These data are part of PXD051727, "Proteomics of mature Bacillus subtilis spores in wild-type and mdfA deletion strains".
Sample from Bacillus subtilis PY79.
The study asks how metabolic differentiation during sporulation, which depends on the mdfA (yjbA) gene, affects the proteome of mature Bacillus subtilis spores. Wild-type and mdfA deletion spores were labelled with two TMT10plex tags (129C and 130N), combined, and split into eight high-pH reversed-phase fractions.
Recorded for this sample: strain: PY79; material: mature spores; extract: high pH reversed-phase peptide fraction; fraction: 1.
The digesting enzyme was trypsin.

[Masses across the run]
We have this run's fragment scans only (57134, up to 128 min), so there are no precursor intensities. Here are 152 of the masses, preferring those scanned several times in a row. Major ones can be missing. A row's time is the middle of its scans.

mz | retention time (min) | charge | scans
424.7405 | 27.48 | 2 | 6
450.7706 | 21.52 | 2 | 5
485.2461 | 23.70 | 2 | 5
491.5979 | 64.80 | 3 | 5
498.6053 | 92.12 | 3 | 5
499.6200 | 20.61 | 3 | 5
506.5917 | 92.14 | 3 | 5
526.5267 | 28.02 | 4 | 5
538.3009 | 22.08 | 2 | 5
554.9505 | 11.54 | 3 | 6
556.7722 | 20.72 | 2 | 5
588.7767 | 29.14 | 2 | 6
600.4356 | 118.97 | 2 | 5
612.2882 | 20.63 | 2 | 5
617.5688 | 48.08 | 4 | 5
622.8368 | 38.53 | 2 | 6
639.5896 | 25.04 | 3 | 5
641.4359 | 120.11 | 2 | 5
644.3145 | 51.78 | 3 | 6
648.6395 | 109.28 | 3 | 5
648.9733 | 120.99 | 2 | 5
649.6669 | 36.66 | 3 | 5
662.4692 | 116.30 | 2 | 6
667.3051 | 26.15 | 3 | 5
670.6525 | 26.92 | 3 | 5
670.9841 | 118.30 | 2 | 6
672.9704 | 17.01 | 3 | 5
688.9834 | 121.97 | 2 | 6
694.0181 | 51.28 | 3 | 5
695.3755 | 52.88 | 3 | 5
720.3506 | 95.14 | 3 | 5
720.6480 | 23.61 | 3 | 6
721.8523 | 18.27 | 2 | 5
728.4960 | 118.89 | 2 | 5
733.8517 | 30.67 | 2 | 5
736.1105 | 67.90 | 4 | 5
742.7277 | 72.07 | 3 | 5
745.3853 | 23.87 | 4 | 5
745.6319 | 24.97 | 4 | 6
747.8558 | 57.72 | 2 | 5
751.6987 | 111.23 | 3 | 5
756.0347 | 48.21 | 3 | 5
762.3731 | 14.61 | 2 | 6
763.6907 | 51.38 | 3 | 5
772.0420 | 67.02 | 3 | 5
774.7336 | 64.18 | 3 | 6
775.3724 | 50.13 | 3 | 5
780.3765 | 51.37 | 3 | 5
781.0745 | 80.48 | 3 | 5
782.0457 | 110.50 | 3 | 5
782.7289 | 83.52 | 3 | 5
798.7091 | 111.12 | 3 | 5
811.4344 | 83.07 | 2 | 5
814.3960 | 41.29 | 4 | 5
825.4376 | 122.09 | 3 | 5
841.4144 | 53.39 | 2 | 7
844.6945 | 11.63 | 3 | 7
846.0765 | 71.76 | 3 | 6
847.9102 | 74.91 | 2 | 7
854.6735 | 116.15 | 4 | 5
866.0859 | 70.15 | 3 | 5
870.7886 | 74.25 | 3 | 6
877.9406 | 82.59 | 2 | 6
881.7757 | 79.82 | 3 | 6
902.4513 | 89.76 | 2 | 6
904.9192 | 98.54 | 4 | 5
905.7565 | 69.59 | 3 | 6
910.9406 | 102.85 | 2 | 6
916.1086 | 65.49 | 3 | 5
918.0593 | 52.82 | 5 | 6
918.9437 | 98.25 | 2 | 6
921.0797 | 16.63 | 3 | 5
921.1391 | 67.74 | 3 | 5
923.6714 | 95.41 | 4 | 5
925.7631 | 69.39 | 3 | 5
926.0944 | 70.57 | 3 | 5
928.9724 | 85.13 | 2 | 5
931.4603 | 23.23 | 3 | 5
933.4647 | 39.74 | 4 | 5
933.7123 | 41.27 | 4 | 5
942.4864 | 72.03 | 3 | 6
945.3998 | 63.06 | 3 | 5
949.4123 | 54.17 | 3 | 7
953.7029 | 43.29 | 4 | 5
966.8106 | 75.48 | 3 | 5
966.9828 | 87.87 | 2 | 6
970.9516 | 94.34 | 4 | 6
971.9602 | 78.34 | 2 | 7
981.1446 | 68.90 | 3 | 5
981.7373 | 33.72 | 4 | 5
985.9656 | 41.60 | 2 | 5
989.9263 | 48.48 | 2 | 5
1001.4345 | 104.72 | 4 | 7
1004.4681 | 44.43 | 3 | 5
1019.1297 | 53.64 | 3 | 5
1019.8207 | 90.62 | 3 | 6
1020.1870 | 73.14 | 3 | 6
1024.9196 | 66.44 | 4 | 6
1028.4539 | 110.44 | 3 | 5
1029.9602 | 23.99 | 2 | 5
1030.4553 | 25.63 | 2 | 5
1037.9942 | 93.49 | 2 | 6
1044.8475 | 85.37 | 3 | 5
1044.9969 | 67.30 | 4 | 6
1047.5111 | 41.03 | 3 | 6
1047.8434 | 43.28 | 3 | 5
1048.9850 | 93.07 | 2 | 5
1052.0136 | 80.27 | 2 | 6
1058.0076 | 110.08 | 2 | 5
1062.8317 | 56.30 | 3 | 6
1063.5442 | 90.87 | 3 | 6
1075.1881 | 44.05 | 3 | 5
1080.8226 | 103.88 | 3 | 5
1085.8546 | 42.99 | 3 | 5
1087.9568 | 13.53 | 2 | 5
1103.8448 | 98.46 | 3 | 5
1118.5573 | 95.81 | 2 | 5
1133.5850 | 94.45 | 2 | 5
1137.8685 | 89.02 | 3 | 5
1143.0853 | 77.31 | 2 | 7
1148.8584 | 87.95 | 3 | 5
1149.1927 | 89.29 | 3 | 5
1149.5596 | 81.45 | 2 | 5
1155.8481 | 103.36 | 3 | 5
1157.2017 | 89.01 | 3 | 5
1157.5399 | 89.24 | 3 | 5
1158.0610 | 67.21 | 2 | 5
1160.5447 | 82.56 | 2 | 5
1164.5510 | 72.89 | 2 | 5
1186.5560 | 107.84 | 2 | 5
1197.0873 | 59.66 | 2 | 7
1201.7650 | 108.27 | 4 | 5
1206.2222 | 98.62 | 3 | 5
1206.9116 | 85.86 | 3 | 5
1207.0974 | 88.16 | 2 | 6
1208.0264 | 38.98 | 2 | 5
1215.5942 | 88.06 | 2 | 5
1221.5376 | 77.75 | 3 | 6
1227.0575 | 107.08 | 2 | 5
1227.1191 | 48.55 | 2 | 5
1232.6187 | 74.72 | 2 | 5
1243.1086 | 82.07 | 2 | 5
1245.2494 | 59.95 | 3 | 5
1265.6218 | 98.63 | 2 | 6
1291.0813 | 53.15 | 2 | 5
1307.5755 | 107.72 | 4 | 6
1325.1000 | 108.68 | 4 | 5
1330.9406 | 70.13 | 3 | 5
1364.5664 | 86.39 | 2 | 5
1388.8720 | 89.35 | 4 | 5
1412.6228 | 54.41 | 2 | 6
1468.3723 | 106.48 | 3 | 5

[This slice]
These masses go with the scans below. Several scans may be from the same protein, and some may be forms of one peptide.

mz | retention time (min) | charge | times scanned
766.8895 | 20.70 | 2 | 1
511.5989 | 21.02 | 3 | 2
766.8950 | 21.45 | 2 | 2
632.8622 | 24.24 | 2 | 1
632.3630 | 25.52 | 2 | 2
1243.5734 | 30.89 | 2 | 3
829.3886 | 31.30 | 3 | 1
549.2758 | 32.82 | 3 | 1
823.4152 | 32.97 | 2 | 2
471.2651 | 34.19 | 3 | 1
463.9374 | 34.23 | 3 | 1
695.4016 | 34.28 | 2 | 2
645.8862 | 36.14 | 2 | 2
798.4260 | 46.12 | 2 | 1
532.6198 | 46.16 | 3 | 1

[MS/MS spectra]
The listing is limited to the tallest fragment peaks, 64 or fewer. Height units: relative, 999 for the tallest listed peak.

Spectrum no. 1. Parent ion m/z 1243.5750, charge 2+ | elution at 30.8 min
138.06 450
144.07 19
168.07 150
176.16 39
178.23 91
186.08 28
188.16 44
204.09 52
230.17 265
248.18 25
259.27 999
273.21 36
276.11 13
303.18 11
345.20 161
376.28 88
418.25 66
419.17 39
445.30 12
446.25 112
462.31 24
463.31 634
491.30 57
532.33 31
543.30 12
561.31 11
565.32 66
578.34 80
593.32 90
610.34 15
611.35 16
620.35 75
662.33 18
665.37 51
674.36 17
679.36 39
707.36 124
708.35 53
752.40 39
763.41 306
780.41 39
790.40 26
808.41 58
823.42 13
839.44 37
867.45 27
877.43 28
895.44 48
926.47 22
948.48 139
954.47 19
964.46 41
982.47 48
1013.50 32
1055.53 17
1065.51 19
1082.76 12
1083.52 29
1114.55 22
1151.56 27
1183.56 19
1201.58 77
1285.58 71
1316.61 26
Leading candidate: (tmt)-DTFNTSSTSN(deam)STSSSSSN(deam)SK(tmt) (0.99)
Protein: Foldase protein PrsA (prsA, P24327)
Peak annotations: 463.31 is y2 | 230.17 is intact tag | 345.20 is b1 | 707.36 is b4 | 446.25 is b2 | 593.32 is b3 | 376.28 is y1 | 578.34 is y3 | 1201.58 is y10 | 1285.58 is b10 | 418.25 is a2 | 565.32 is a3 | 808.41 is b5 | 665.37 is y4 | 982.47 is b7 | 895.44 is b6 | 964.46 is b7-H2O | 679.36 is a4 | 752.40 is y5 | 780.41 is a5 | 839.44 is y6 | 1013.50 is y8 | 1083.52 is b8 | 877.43 is b6-H2O | 867.45 is a6 | 790.40 is b5-H2O | 1316.61 is y11 | 926.47 is y7 | 1114.55 is y9 | 954.47 is a7 | 1183.56 is y10-H2O | 1065.51 is b8-H2O | 1055.53 is a8 | 445.30 is y2-H2O | 561.31 is y3-NH3

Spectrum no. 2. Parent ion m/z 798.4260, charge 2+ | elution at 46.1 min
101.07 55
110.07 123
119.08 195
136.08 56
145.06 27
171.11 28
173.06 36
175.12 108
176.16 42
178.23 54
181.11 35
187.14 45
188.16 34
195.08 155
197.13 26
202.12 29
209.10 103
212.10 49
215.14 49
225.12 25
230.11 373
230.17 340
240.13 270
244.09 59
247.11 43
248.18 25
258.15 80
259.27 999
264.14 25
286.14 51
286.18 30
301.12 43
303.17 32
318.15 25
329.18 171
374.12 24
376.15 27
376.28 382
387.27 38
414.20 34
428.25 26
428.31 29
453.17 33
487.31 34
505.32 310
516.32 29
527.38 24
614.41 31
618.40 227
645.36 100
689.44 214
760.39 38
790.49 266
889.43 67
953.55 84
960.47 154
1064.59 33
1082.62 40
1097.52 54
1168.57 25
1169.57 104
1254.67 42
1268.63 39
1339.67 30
Leading candidate: TQLGDQYTALEK(tmt) (0.99)
Protein: Foldase protein PrsA (prsA, P24327)
Peak annotations: 376.28 is y1 | 230.11 is b2 | 230.17 is intact tag | 505.32 is y2 | 790.49 is y5 | 618.40 is y3 | 689.44 is y4 | 953.55 is y6 | 136.08 is immonium Y | 101.07 is immonium Q | 286.14 is internal LGD | 212.10 is b2-H2O | 301.12 is internal GDQ | 414.20 is internal QLGD | 487.31 is y2-H2O | 1064.59 is y7-NH3 | 286.18 is internal TAL | 202.12 is a2

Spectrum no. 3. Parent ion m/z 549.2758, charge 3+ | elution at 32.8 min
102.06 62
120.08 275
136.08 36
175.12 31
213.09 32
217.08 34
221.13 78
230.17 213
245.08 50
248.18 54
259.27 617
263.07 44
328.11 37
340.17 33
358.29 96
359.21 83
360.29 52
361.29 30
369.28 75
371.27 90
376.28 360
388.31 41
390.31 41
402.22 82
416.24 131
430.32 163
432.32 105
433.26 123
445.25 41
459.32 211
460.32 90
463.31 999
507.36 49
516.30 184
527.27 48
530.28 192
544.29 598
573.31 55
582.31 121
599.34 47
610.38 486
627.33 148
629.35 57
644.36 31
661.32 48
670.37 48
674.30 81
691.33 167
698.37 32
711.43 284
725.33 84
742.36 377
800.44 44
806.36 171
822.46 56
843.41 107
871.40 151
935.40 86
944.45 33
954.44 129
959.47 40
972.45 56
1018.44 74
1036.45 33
Leading candidate: (tmt)-EGQM(ox)DETFSK(tmt) (0.99)
Protein: Foldase protein PrsA (prsA, P24327)
Peak annotations: 463.31 is y2 | 544.29 is b3 | 610.38 is y3 | 742.36 is b5-CH4SO | 376.28 is y1 | 711.43 is y4 | 120.08 is immonium F | 230.17 is intact tag | 516.30 is a3 | 806.36 is b5 | 691.33 is b4 | 871.40 is b6-CH4SO | 627.33 is b4-CH4SO | 416.24 is b2 | 935.40 is b6 | 359.21 is b1 | 674.30 is b4-NH3 | 1018.44 is b7-H2O | 102.06 is immonium E | 972.45 is b7-CH4SO | 822.46 is y5-H2O | 245.08 is internal DE | 527.27 is b3-NH3 | 263.07 is internal M(ox)D | 217.08 is internal DE-CO | 1036.45 is b7

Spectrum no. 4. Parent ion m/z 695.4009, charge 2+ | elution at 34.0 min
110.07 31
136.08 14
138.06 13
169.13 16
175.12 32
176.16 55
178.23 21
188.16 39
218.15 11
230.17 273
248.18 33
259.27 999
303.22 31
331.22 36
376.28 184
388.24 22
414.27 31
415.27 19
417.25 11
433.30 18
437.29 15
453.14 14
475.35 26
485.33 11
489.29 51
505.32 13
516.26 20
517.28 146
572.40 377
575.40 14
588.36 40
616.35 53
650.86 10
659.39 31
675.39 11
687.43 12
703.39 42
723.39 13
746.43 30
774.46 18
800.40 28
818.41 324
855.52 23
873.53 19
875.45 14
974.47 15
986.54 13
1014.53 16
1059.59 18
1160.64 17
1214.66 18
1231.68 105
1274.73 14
Leading candidate: (tmt)-TGEVSDPVK(tmt) (0.99)
Protein: Foldase protein PrsA (prsA, P24327)
Peak annotations: 572.40 is y3 | 818.41 is b6 | 230.17 is intact tag | 376.28 is y1 | 517.28 is b3 | 616.35 is b4 | 489.29 is a3 | 703.39 is b5 | 588.36 is a4 | 331.22 is b1 | 303.22 is a1 | 800.40 is b6-H2O | 475.35 is y2 | 855.52 is y6-H2O | 388.24 is b2 | 873.53 is y6 | 774.46 is y5 | 1059.59 is y8 | 1014.53 is b8 | 986.54 is a8 | 687.43 is y4 | 675.39 is a5
Probable co-eluting peptide: (tmt)-NGDITEDELR, charge 2, m/z 695.86; its peaks: 175.12 is y1 | 417.25 is y3 | 516.26 is b3 | 875.45 is y7 | 974.47 is b7

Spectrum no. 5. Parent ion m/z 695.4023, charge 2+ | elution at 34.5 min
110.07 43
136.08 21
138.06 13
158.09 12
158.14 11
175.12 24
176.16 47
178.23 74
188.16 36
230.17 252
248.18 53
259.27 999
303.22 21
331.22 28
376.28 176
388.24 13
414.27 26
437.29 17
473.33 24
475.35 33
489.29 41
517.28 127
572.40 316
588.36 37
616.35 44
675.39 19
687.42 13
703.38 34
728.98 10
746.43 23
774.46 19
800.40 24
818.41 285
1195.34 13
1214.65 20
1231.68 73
Same precursor as scan 4. The peaks in common include that scan's b4, b5, b6, y1, y2, y3, y4 and y5.
Leading candidate: (tmt)-TGEVSDPVK(tmt) (0.99)
Protein: Foldase protein PrsA (prsA, P24327)
Peak annotations: 572.40 is y3 | 818.41 is b6 | 230.17 is intact tag | 376.28 is y1 | 517.28 is b3 | 616.35 is b4 | 489.29 is a3 | 588.36 is a4 | 703.38 is b5 | 475.35 is y2 | 331.22 is b1 | 800.40 is b6-H2O | 303.22 is a1 | 774.46 is y5 | 675.39 is a5 | 388.24 is b2 | 687.42 is y4

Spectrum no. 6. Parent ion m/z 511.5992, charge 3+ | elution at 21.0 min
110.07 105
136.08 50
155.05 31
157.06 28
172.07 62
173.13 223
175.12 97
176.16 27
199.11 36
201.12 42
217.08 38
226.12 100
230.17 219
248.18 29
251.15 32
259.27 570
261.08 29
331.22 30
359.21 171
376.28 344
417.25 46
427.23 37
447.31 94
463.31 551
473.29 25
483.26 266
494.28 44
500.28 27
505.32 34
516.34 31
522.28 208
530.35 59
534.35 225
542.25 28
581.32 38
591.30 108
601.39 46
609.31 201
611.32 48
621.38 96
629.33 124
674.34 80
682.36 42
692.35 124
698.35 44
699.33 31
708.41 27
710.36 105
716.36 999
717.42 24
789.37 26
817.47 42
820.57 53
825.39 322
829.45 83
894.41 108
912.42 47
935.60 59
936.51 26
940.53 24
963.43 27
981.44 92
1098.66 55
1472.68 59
Leading candidate: (tmt)-EYSTDSSASK(tmt) (0.99)
Protein: Foldase protein PrsA (prsA, P24327)
Peak annotations: 463.31 is y2 | 376.28 is y1 | 825.39 is b5 | 534.35 is y3 | 230.17 is intact tag | 522.28 is b2 | 609.31 is b3 | 359.21 is b1 | 692.35 is b4-H2O | 894.41 is b6-H2O | 591.30 is b3-H2O | 710.36 is b4 | 621.38 is y4 | 981.44 is b7-H2O | 136.08 is immonium Y | 912.42 is b6 | 494.28 is a2 | 682.36 is a4 | 581.32 is a3 | 217.08 is internal TD | 516.34 is y3-H2O | 331.22 is a1 | 708.41 is y5

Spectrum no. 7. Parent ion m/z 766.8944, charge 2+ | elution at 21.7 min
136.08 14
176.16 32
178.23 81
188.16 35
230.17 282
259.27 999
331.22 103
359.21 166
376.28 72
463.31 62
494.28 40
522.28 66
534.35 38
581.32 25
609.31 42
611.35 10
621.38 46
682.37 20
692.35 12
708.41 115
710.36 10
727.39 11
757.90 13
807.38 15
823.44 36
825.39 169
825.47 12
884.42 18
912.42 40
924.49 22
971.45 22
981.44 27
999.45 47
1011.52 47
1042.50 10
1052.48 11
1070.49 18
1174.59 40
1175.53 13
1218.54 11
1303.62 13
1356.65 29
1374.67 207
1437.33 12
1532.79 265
Same neutral mass as scan 6, at another charge. Recurring here: that scan's b4, b5, b6, y1, y2, y3, y4 and y5.
Leading candidate: (tmt)-EYSTDSSASK(tmt) (0.99)
Protein: Foldase protein PrsA (prsA, P24327)
Peak annotations: 230.17 is intact tag | 1532.79 is parent | 825.39 is b5 | 359.21 is b1 | 708.41 is y5 | 331.22 is a1 | 376.28 is y1 | 522.28 is b2 | 463.31 is y2 | 999.45 is b7 | 1011.52 is y8 | 621.38 is y4 | 609.31 is b3 | 1174.59 is y9 | 494.28 is a2 | 912.42 is b6 | 534.35 is y3 | 823.44 is y6 | 981.44 is b7-H2O | 581.32 is a3 | 971.45 is a7 | 924.49 is y7 | 682.37 is a4 | 1070.49 is b8 | 884.42 is a6 | 807.38 is b5-H2O | 136.08 is immonium Y | 757.90 is parent-H2O²⁺ | 692.35 is b4-H2O | 1052.48 is b8-H2O | 1042.50 is a8 | 710.36 is b4

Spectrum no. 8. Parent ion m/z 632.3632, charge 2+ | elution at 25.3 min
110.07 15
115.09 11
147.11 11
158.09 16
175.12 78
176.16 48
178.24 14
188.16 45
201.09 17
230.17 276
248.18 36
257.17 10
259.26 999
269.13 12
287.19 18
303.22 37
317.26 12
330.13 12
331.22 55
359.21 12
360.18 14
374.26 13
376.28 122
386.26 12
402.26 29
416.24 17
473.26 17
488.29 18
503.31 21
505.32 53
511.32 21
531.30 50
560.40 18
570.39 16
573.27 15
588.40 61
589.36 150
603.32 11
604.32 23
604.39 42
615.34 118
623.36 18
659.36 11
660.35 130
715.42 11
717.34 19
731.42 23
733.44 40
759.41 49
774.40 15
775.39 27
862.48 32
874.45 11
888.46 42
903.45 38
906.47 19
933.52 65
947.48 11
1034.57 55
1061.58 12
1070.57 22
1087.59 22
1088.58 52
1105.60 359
Leading candidate: (tmt)-TAEEVEK(tmt) (0.99)
Protein: Foldase protein PrsA (prsA, P24327)
Peak annotations: 230.17 is intact tag | 660.35 is b4 | 376.28 is y1 | 933.52 is y6 | 331.22 is b1 | 505.32 is y2 | 531.30 is b3 | 759.41 is b5 | 888.46 is b6 | 604.39 is y3 | 733.44 is y4 | 303.22 is a1 | 862.48 is y5 | 402.26 is b2 | 731.42 is a5 | 503.31 is a3 | 623.36 is parent-H2O²⁺ | 374.26 is a2 | 330.13 is internal AEE | 715.42 is y4-H2O

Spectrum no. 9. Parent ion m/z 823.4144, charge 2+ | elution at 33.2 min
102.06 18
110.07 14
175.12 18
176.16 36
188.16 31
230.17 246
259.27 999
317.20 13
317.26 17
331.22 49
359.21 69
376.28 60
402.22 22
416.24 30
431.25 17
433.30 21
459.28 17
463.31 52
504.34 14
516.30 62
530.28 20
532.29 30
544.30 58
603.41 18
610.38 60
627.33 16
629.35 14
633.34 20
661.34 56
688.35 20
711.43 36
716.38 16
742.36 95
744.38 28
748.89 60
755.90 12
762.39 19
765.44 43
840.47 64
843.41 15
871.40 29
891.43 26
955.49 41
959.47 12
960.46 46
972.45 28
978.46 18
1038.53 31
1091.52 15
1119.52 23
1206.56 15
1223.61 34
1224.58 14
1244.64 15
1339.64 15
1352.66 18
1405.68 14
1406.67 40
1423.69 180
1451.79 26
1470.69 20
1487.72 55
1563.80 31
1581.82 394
The same neutral mass as scan 3, at another charge and at about the same time. Recurring here: that scan's b1, b2, b3, y1, y2, y3 and y4.
Leading candidate: (tmt)-EGQM(ox)DETFSK(tmt) (0.90)
Protein: Foldase protein PrsA (prsA, P24327)
Peak annotations: 230.17 is intact tag | 742.36 is b5-CH4SO | 359.21 is b1 | 840.47 is y5 | 516.30 is a3 | 376.28 is y1 | 610.38 is y3 | 544.30 is b3 | 463.31 is y2 | 331.22 is a1 | 955.49 is y6 | 711.43 is y4 | 1223.61 is y9-CH4SO | 1038.53 is y7-CH4SO | 416.24 is b2 | 871.40 is b6-CH4SO | 972.45 is b7-CH4SO | 1119.52 is b8-CH4SO | 102.06 is immonium E | 627.33 is b4-CH4SO | 1206.56 is b9-CH4SO

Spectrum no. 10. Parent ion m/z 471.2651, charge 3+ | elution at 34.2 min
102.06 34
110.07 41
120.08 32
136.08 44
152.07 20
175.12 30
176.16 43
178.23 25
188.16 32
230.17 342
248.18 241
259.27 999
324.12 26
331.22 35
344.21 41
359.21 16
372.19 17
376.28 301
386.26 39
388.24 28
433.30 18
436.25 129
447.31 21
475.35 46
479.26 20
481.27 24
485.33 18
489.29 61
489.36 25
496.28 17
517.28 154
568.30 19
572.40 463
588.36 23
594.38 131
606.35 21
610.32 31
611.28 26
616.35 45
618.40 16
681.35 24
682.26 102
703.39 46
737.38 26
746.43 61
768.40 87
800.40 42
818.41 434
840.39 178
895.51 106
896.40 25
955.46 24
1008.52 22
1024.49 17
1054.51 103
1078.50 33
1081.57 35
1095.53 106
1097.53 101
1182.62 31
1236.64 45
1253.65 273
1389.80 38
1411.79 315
Relative to scan 5, this peptide measures about 21.98 Da heavier. The peaks in common include that scan's b1, b2, b3, b4, b5, y1, y2 and y3. Moved by the same mass: scan 5's b6 to 840.39.
Leading candidate: (tmt)-TGEVSDPVK(tmt), carrying a sodium ion in place of a proton (+21.982 Da) at an undetermined site (0.90)
Protein: Foldase protein PrsA (prsA, P24327)
Peak annotations: 572.40 is y3 | 230.17 is intact tag | 1411.79 is parent | 376.28 is y1 | 840.39 is b6 | 517.28 is b3 | 895.51 is y6 | 489.29 is a3 | 703.39 is b5 | 475.35 is y2 | 616.35 is b4 | 1081.57 is y8 | 331.22 is b1 | 102.06 is immonium E | 388.24 is b2 | 324.12 is internal VSD(na) | 588.36 is a4

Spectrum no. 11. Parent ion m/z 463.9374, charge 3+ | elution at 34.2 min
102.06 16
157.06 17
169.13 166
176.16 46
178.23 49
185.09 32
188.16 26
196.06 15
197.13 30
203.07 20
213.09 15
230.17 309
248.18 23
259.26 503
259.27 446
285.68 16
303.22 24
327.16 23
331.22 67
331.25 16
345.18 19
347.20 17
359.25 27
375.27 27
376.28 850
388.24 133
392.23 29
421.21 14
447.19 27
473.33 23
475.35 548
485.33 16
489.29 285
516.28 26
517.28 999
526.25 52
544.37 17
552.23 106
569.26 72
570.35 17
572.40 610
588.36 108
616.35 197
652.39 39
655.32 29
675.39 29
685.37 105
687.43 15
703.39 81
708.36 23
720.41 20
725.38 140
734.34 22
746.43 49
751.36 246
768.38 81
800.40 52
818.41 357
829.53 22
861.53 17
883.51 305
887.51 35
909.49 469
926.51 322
The same neutral mass as scan 5, at another charge and at about the same time. Shared peaks include scan 5's b3, b4, b5, b6, y1, y2, y3 and y4.
Leading candidate: (tmt)-TGEVSDPVK(tmt) (0.99)
Protein: Foldase protein PrsA (prsA, P24327)
Peak annotations: 517.28 is b3 | 376.28 is y1 | 572.40 is y3 | 475.35 is y2 | 818.41 is b6 | 230.17 is intact tag | 489.29 is a3 | 616.35 is b4 | 169.13 is internal PV-CO | 388.24 is b2 | 588.36 is a4 | 685.37 is b5-H2O | 703.39 is b5 | 331.22 is b1 | 800.40 is b6-H2O | 185.09 is internal DP-CO | 197.13 is internal PV | 675.39 is a5 | 359.25 is y1-NH3 | 303.22 is a1 | 203.07 is internal SD | 102.06 is immonium E | 687.43 is y4 | 213.09 is internal DP

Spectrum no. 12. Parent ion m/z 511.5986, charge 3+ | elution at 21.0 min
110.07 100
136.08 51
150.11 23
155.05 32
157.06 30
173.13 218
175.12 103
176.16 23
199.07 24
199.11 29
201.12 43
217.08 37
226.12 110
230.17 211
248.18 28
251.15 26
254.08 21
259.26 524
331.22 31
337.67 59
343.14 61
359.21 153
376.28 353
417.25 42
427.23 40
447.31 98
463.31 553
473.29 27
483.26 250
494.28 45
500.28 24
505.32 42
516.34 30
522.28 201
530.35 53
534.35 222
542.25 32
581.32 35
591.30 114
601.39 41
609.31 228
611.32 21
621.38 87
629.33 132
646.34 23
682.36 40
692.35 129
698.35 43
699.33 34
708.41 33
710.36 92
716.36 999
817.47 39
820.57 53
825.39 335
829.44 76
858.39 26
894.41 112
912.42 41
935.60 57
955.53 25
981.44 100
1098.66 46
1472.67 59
The same neutral mass as scan 7, at another charge. Recurring here: that scan's b4, b5, b6, y1, y2, y3, y4 and y5.
Leading candidate: (tmt)-EYSTDSSASK(tmt) (0.99)
Protein: Foldase protein PrsA (prsA, P24327)
Peak annotations: 463.31 is y2 | 376.28 is y1 | 825.39 is b5 | 609.31 is b3 | 534.35 is y3 | 230.17 is intact tag | 522.28 is b2 | 359.21 is b1 | 692.35 is b4-H2O | 591.30 is b3-H2O | 894.41 is b6-H2O | 981.44 is b7-H2O | 710.36 is b4 | 621.38 is y4 | 136.08 is immonium Y | 494.28 is a2 | 912.42 is b6 | 682.36 is a4 | 217.08 is internal TD | 581.32 is a3 | 708.41 is y5 | 331.22 is a1 | 516.34 is y3-H2O | 199.07 is internal TD-H2O

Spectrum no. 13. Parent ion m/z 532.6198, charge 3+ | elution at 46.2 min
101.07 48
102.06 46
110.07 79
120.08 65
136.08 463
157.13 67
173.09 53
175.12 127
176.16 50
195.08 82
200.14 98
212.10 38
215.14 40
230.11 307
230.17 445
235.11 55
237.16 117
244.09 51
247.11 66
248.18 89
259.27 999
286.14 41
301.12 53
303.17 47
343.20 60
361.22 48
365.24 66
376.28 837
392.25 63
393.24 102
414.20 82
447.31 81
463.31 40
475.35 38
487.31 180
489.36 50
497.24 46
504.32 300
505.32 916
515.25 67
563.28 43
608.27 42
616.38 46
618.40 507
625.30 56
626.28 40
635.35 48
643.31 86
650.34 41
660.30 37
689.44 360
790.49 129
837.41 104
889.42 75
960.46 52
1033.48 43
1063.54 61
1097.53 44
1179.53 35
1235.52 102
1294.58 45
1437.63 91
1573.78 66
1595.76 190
The same neutral mass as scan 2, at another charge and at about the same time. Recurring here: that scan's b2, y1, y2, y3, y4 and y5.
Leading candidate: TQLGDQYTALEK(tmt) (0.99)
Protein: Foldase protein PrsA (prsA, P24327)
Peak annotations: 505.32 is y2 | 376.28 is y1 | 618.40 is y3 | 136.08 is immonium Y | 230.17 is intact tag | 689.44 is y4 | 230.11 is b2 | 487.31 is y2-H2O | 790.49 is y5 | 643.31 is b6 | 414.20 is internal QLGD | 515.25 is b5 | 343.20 is b3 | 625.30 is b6-H2O | 173.09 is internal TA | 301.12 is internal GDQ | 244.09 is internal DQ | 101.07 is immonium Q | 102.06 is immonium E | 497.24 is b5-H2O | 286.14 is internal LGD | 626.28 is b6-NH3 | 212.10 is b2-H2O

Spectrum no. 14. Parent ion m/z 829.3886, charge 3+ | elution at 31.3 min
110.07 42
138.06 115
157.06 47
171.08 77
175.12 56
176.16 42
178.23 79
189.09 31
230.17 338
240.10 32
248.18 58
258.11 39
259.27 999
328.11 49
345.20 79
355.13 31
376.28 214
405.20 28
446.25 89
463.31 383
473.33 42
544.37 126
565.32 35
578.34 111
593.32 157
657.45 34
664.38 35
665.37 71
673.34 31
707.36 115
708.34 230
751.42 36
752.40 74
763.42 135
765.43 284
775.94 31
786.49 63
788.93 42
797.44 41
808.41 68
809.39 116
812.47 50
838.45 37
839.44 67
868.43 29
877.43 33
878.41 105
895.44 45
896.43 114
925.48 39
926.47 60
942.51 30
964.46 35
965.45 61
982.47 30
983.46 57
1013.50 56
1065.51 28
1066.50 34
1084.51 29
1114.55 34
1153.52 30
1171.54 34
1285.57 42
Same neutral mass as scan 1, at another charge and at about the same time. A modification may sit on another residue here, which would move the fragments between the two sites. The peaks in common include that scan's y2, y3, y4, y5, y6, y7, y8 and y9.
Leading candidate: (tmt)-DTFN(deam)TSSTSNSTSSSSSN(deam)SK(tmt) (0.95)
Protein: Foldase protein PrsA (prsA, P24327)
Peak annotations: 463.31 is y2 | 230.17 is intact tag | 708.34 is b4 | 376.28 is y1 | 593.32 is b3 | 809.39 is b5 | 896.43 is b6 | 578.34 is y3 | 878.41 is b6-H2O | 446.25 is b2 | 345.20 is b1 | 752.40 is y5 | 665.37 is y4 | 839.44 is y6 | 965.45 is b7-H2O | 926.47 is y7 | 983.46 is b7 | 1013.50 is y8 | 1285.57 is b10 | 565.32 is a3 | 1114.55 is y9 | 1066.50 is b8-H2O | 1171.54 is b9 | 1153.52 is b9-H2O | 868.43 is a6 | 1084.51 is b8

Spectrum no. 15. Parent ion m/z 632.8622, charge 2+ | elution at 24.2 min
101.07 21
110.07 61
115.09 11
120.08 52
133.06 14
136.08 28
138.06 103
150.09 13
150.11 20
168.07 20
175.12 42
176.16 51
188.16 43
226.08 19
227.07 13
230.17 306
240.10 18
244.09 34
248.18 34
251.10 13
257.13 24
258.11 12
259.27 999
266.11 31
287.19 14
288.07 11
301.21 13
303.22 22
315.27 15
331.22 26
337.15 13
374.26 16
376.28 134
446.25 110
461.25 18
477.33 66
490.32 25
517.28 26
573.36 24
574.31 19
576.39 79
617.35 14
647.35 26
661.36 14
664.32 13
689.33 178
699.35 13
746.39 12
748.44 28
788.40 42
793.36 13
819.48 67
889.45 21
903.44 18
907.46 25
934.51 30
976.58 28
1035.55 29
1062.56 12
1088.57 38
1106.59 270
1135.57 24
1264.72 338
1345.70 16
Leading candidate: (tmt)-TDAGDVTK(tmt) (0.99)
Protein: Foldase protein PrsA (prsA, P24327)
Peak annotations: 1264.72 is parent | 230.17 is intact tag | 689.33 is b5 | 376.28 is y1 | 446.25 is b2 | 576.39 is y3 | 819.48 is y6 | 477.33 is y2 | 788.40 is b6 | 244.09 is internal DAG | 934.51 is y7 | 748.44 is y5 | 517.28 is b3 | 331.22 is b1 | 303.22 is a1 | 889.45 is b7 | 574.31 is b4

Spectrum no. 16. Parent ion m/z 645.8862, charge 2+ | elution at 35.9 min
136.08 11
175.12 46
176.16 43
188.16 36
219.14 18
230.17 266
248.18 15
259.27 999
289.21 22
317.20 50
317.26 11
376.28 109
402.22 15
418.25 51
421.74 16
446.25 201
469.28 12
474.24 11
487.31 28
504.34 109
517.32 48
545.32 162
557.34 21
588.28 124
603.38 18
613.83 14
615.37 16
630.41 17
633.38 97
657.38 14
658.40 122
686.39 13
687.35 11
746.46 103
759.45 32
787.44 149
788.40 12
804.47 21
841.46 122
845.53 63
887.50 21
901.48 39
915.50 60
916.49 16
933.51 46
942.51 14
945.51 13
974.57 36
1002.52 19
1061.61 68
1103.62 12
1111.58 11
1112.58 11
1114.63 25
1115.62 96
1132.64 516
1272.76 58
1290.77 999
Leading candidate: (tmt)-SEVLEQK(tmt) (0.99)
Protein: Foldase protein PrsA (prsA, P24327)
Peak annotations: 1290.77 is parent | 230.17 is intact tag | 446.25 is b2 | 545.32 is b3 | 787.44 is b5 | 658.40 is b4 | 376.28 is y1 | 504.34 is y2 | 746.46 is y4 | 633.38 is y3 | 845.53 is y5 | 915.50 is b6 | 418.25 is a2 | 317.20 is b1 | 517.32 is a3 | 974.57 is y6 | 759.45 is a5 | 487.31 is y2-NH3 | 289.21 is a1 | 887.50 is a6 | 630.41 is a4 | 615.37 is y3-H2O

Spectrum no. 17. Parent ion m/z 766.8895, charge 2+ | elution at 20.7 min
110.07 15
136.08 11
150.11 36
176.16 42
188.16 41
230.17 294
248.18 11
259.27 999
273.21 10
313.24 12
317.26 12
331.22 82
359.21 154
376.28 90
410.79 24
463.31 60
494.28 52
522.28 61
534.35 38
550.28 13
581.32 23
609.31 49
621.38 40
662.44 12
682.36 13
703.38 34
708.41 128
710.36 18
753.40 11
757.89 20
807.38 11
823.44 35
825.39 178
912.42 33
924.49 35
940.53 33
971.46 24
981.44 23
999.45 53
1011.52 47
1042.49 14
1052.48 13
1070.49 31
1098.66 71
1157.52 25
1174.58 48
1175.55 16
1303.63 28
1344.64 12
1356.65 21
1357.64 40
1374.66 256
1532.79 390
Same neutral mass as scan 12, in a different charge state and at about the same time. Shared peaks include that scan's b4, b5, b6, y1, y2, y3, y4 and y5.
Leading candidate: (tmt)-EYSTDSSASK(tmt) (0.90)
Protein: Foldase protein PrsA (prsA, P24327)
Peak annotations: 1532.79 is parent | 230.17 is intact tag | 825.39 is b5 | 359.21 is b1 | 708.41 is y5 | 376.28 is y1 | 331.22 is a1 | 522.28 is b2 | 463.31 is y2 | 999.45 is b7 | 494.28 is a2 | 609.31 is b3 | 1174.58 is y9 | 1011.52 is y8 | 621.38 is y4 | 534.35 is y3 | 823.44 is y6 | 924.49 is y7 | 912.42 is b6 | 1070.49 is b8 | 1157.52 is b9 | 971.46 is a7 | 581.32 is a3 | 981.44 is b7-H2O | 757.89 is parent-H2O²⁺ | 710.36 is b4 | 1042.49 is a8 | 682.36 is a4 | 1052.48 is b8-H2O | 136.08 is immonium Y | 807.38 is b5-H2O

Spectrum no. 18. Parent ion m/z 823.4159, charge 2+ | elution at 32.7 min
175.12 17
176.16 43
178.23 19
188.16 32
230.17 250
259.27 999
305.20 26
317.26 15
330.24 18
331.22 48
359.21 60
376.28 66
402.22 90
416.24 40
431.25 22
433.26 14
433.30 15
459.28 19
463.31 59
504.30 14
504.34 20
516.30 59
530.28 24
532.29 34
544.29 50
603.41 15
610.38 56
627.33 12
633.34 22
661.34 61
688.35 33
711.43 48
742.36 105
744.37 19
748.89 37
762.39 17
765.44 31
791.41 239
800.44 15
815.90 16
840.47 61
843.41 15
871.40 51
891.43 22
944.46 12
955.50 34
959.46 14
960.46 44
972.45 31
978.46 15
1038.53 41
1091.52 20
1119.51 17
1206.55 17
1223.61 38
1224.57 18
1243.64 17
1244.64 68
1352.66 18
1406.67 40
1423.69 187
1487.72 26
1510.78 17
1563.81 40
Same precursor as scan 9. The peaks in common include scan 9's b2, b3, y1, y2, y3, y4, y5 and y6.
Leading candidate: (tmt)-EGQM(ox)DETFSK(tmt) (0.90)
Protein: Foldase protein PrsA (prsA, P24327)
Peak annotations: 230.17 is intact tag | 791.41 is parent-CH4SO²⁺ | 742.36 is b5-CH4SO | 376.28 is y1 | 840.47 is y5 | 359.21 is b1 | 463.31 is y2 | 516.30 is a3 | 610.38 is y3 | 871.40 is b6-CH4SO | 544.29 is b3 | 711.43 is y4 | 331.22 is a1 | 1038.53 is y7-CH4SO | 416.24 is b2 | 1223.61 is y9-CH4SO | 955.50 is y6 | 972.45 is b7-CH4SO | 1119.51 is b8-CH4SO | 1206.55 is b9-CH4SO | 627.33 is b4-CH4SO

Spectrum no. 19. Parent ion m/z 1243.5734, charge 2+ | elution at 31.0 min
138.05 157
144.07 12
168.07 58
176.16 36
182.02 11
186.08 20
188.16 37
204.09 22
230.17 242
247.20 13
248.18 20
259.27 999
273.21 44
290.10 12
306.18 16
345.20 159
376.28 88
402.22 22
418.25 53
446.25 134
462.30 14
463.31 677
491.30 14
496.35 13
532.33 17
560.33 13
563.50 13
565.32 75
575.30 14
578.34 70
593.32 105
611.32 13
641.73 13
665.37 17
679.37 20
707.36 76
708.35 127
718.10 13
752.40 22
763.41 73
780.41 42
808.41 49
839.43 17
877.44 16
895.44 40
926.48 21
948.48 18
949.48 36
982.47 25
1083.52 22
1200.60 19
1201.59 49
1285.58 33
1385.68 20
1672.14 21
The same precursor as scan 1 and at about the same time. Recurring here: scan 1's y1, y2, y3, y4, y5, y6, y7 and y10.
Leading candidate: (tmt)-DTFNTSSTSN(deam)STSSSSSN(deam)SK(tmt) (0.98)
Protein: Foldase protein PrsA (prsA, P24327)
Peak annotations: 463.31 is y2 | 230.17 is intact tag | 345.20 is b1 | 446.25 is b2 | 593.32 is b3 | 376.28 is y1 | 707.36 is b4 | 565.32 is a3 | 578.34 is y3 | 418.25 is a2 | 808.41 is b5 | 1201.59 is y10 | 780.41 is a5 | 895.44 is b6 | 1285.58 is b10 | 982.47 is b7 | 1083.52 is b8 | 752.40 is y5 | 926.48 is y7 | 679.37 is a4 | 665.37 is y4 | 839.43 is y6 | 877.44 is b6-H2O | 575.30 is b3-H2O | 560.33 is y3-H2O | 290.10 is internal SN(deam)S

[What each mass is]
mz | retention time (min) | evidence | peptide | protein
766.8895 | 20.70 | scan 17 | (tmt)-EYSTDSSASK(tmt) | prsA
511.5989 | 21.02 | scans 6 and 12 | (tmt)-EYSTDSSASK(tmt) | prsA
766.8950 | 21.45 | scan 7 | (tmt)-EYSTDSSASK(tmt) | prsA
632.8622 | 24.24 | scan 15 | (tmt)-TDAGDVTK(tmt) | prsA
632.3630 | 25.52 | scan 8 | (tmt)-TAEEVEK(tmt) | prsA
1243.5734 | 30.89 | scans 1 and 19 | (tmt)-DTFNTSSTSN(deam)STSSSSSN(deam)SK(tmt) | prsA
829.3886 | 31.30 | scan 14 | (tmt)-DTFN(deam)TSSTSNSTSSSSSN(deam)SK(tmt) | prsA
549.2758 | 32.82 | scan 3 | (tmt)-EGQM(ox)DETFSK(tmt) | prsA
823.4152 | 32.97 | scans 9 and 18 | (tmt)-EGQM(ox)DETFSK(tmt) | prsA
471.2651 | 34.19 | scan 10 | (tmt)-TGEVSDPVK(tmt) and a sodium ion in place of a proton (+21.982 Da), position not fixed by the fragments | prsA
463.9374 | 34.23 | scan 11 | (tmt)-TGEVSDPVK(tmt) | prsA
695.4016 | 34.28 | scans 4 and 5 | (tmt)-TGEVSDPVK(tmt) | prsA
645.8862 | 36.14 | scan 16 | (tmt)-SEVLEQK(tmt) | prsA
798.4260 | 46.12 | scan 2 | TQLGDQYTALEK(tmt) | prsA
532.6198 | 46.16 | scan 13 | TQLGDQYTALEK(tmt) | prsA

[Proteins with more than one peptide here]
- Scans 1, 2, 3, 4, 5, 6, 7, 8, 9, 10, 11, 12, 13, 14, 15, 16, 17, 18 and 19: 8 peptides of Foldase protein PrsA (prsA, P24327). These scans cover residues 31-38, 83-94, 149-155, 169-178, 188-197, 204-212, 238-244 and 273-292 of its 292 residues.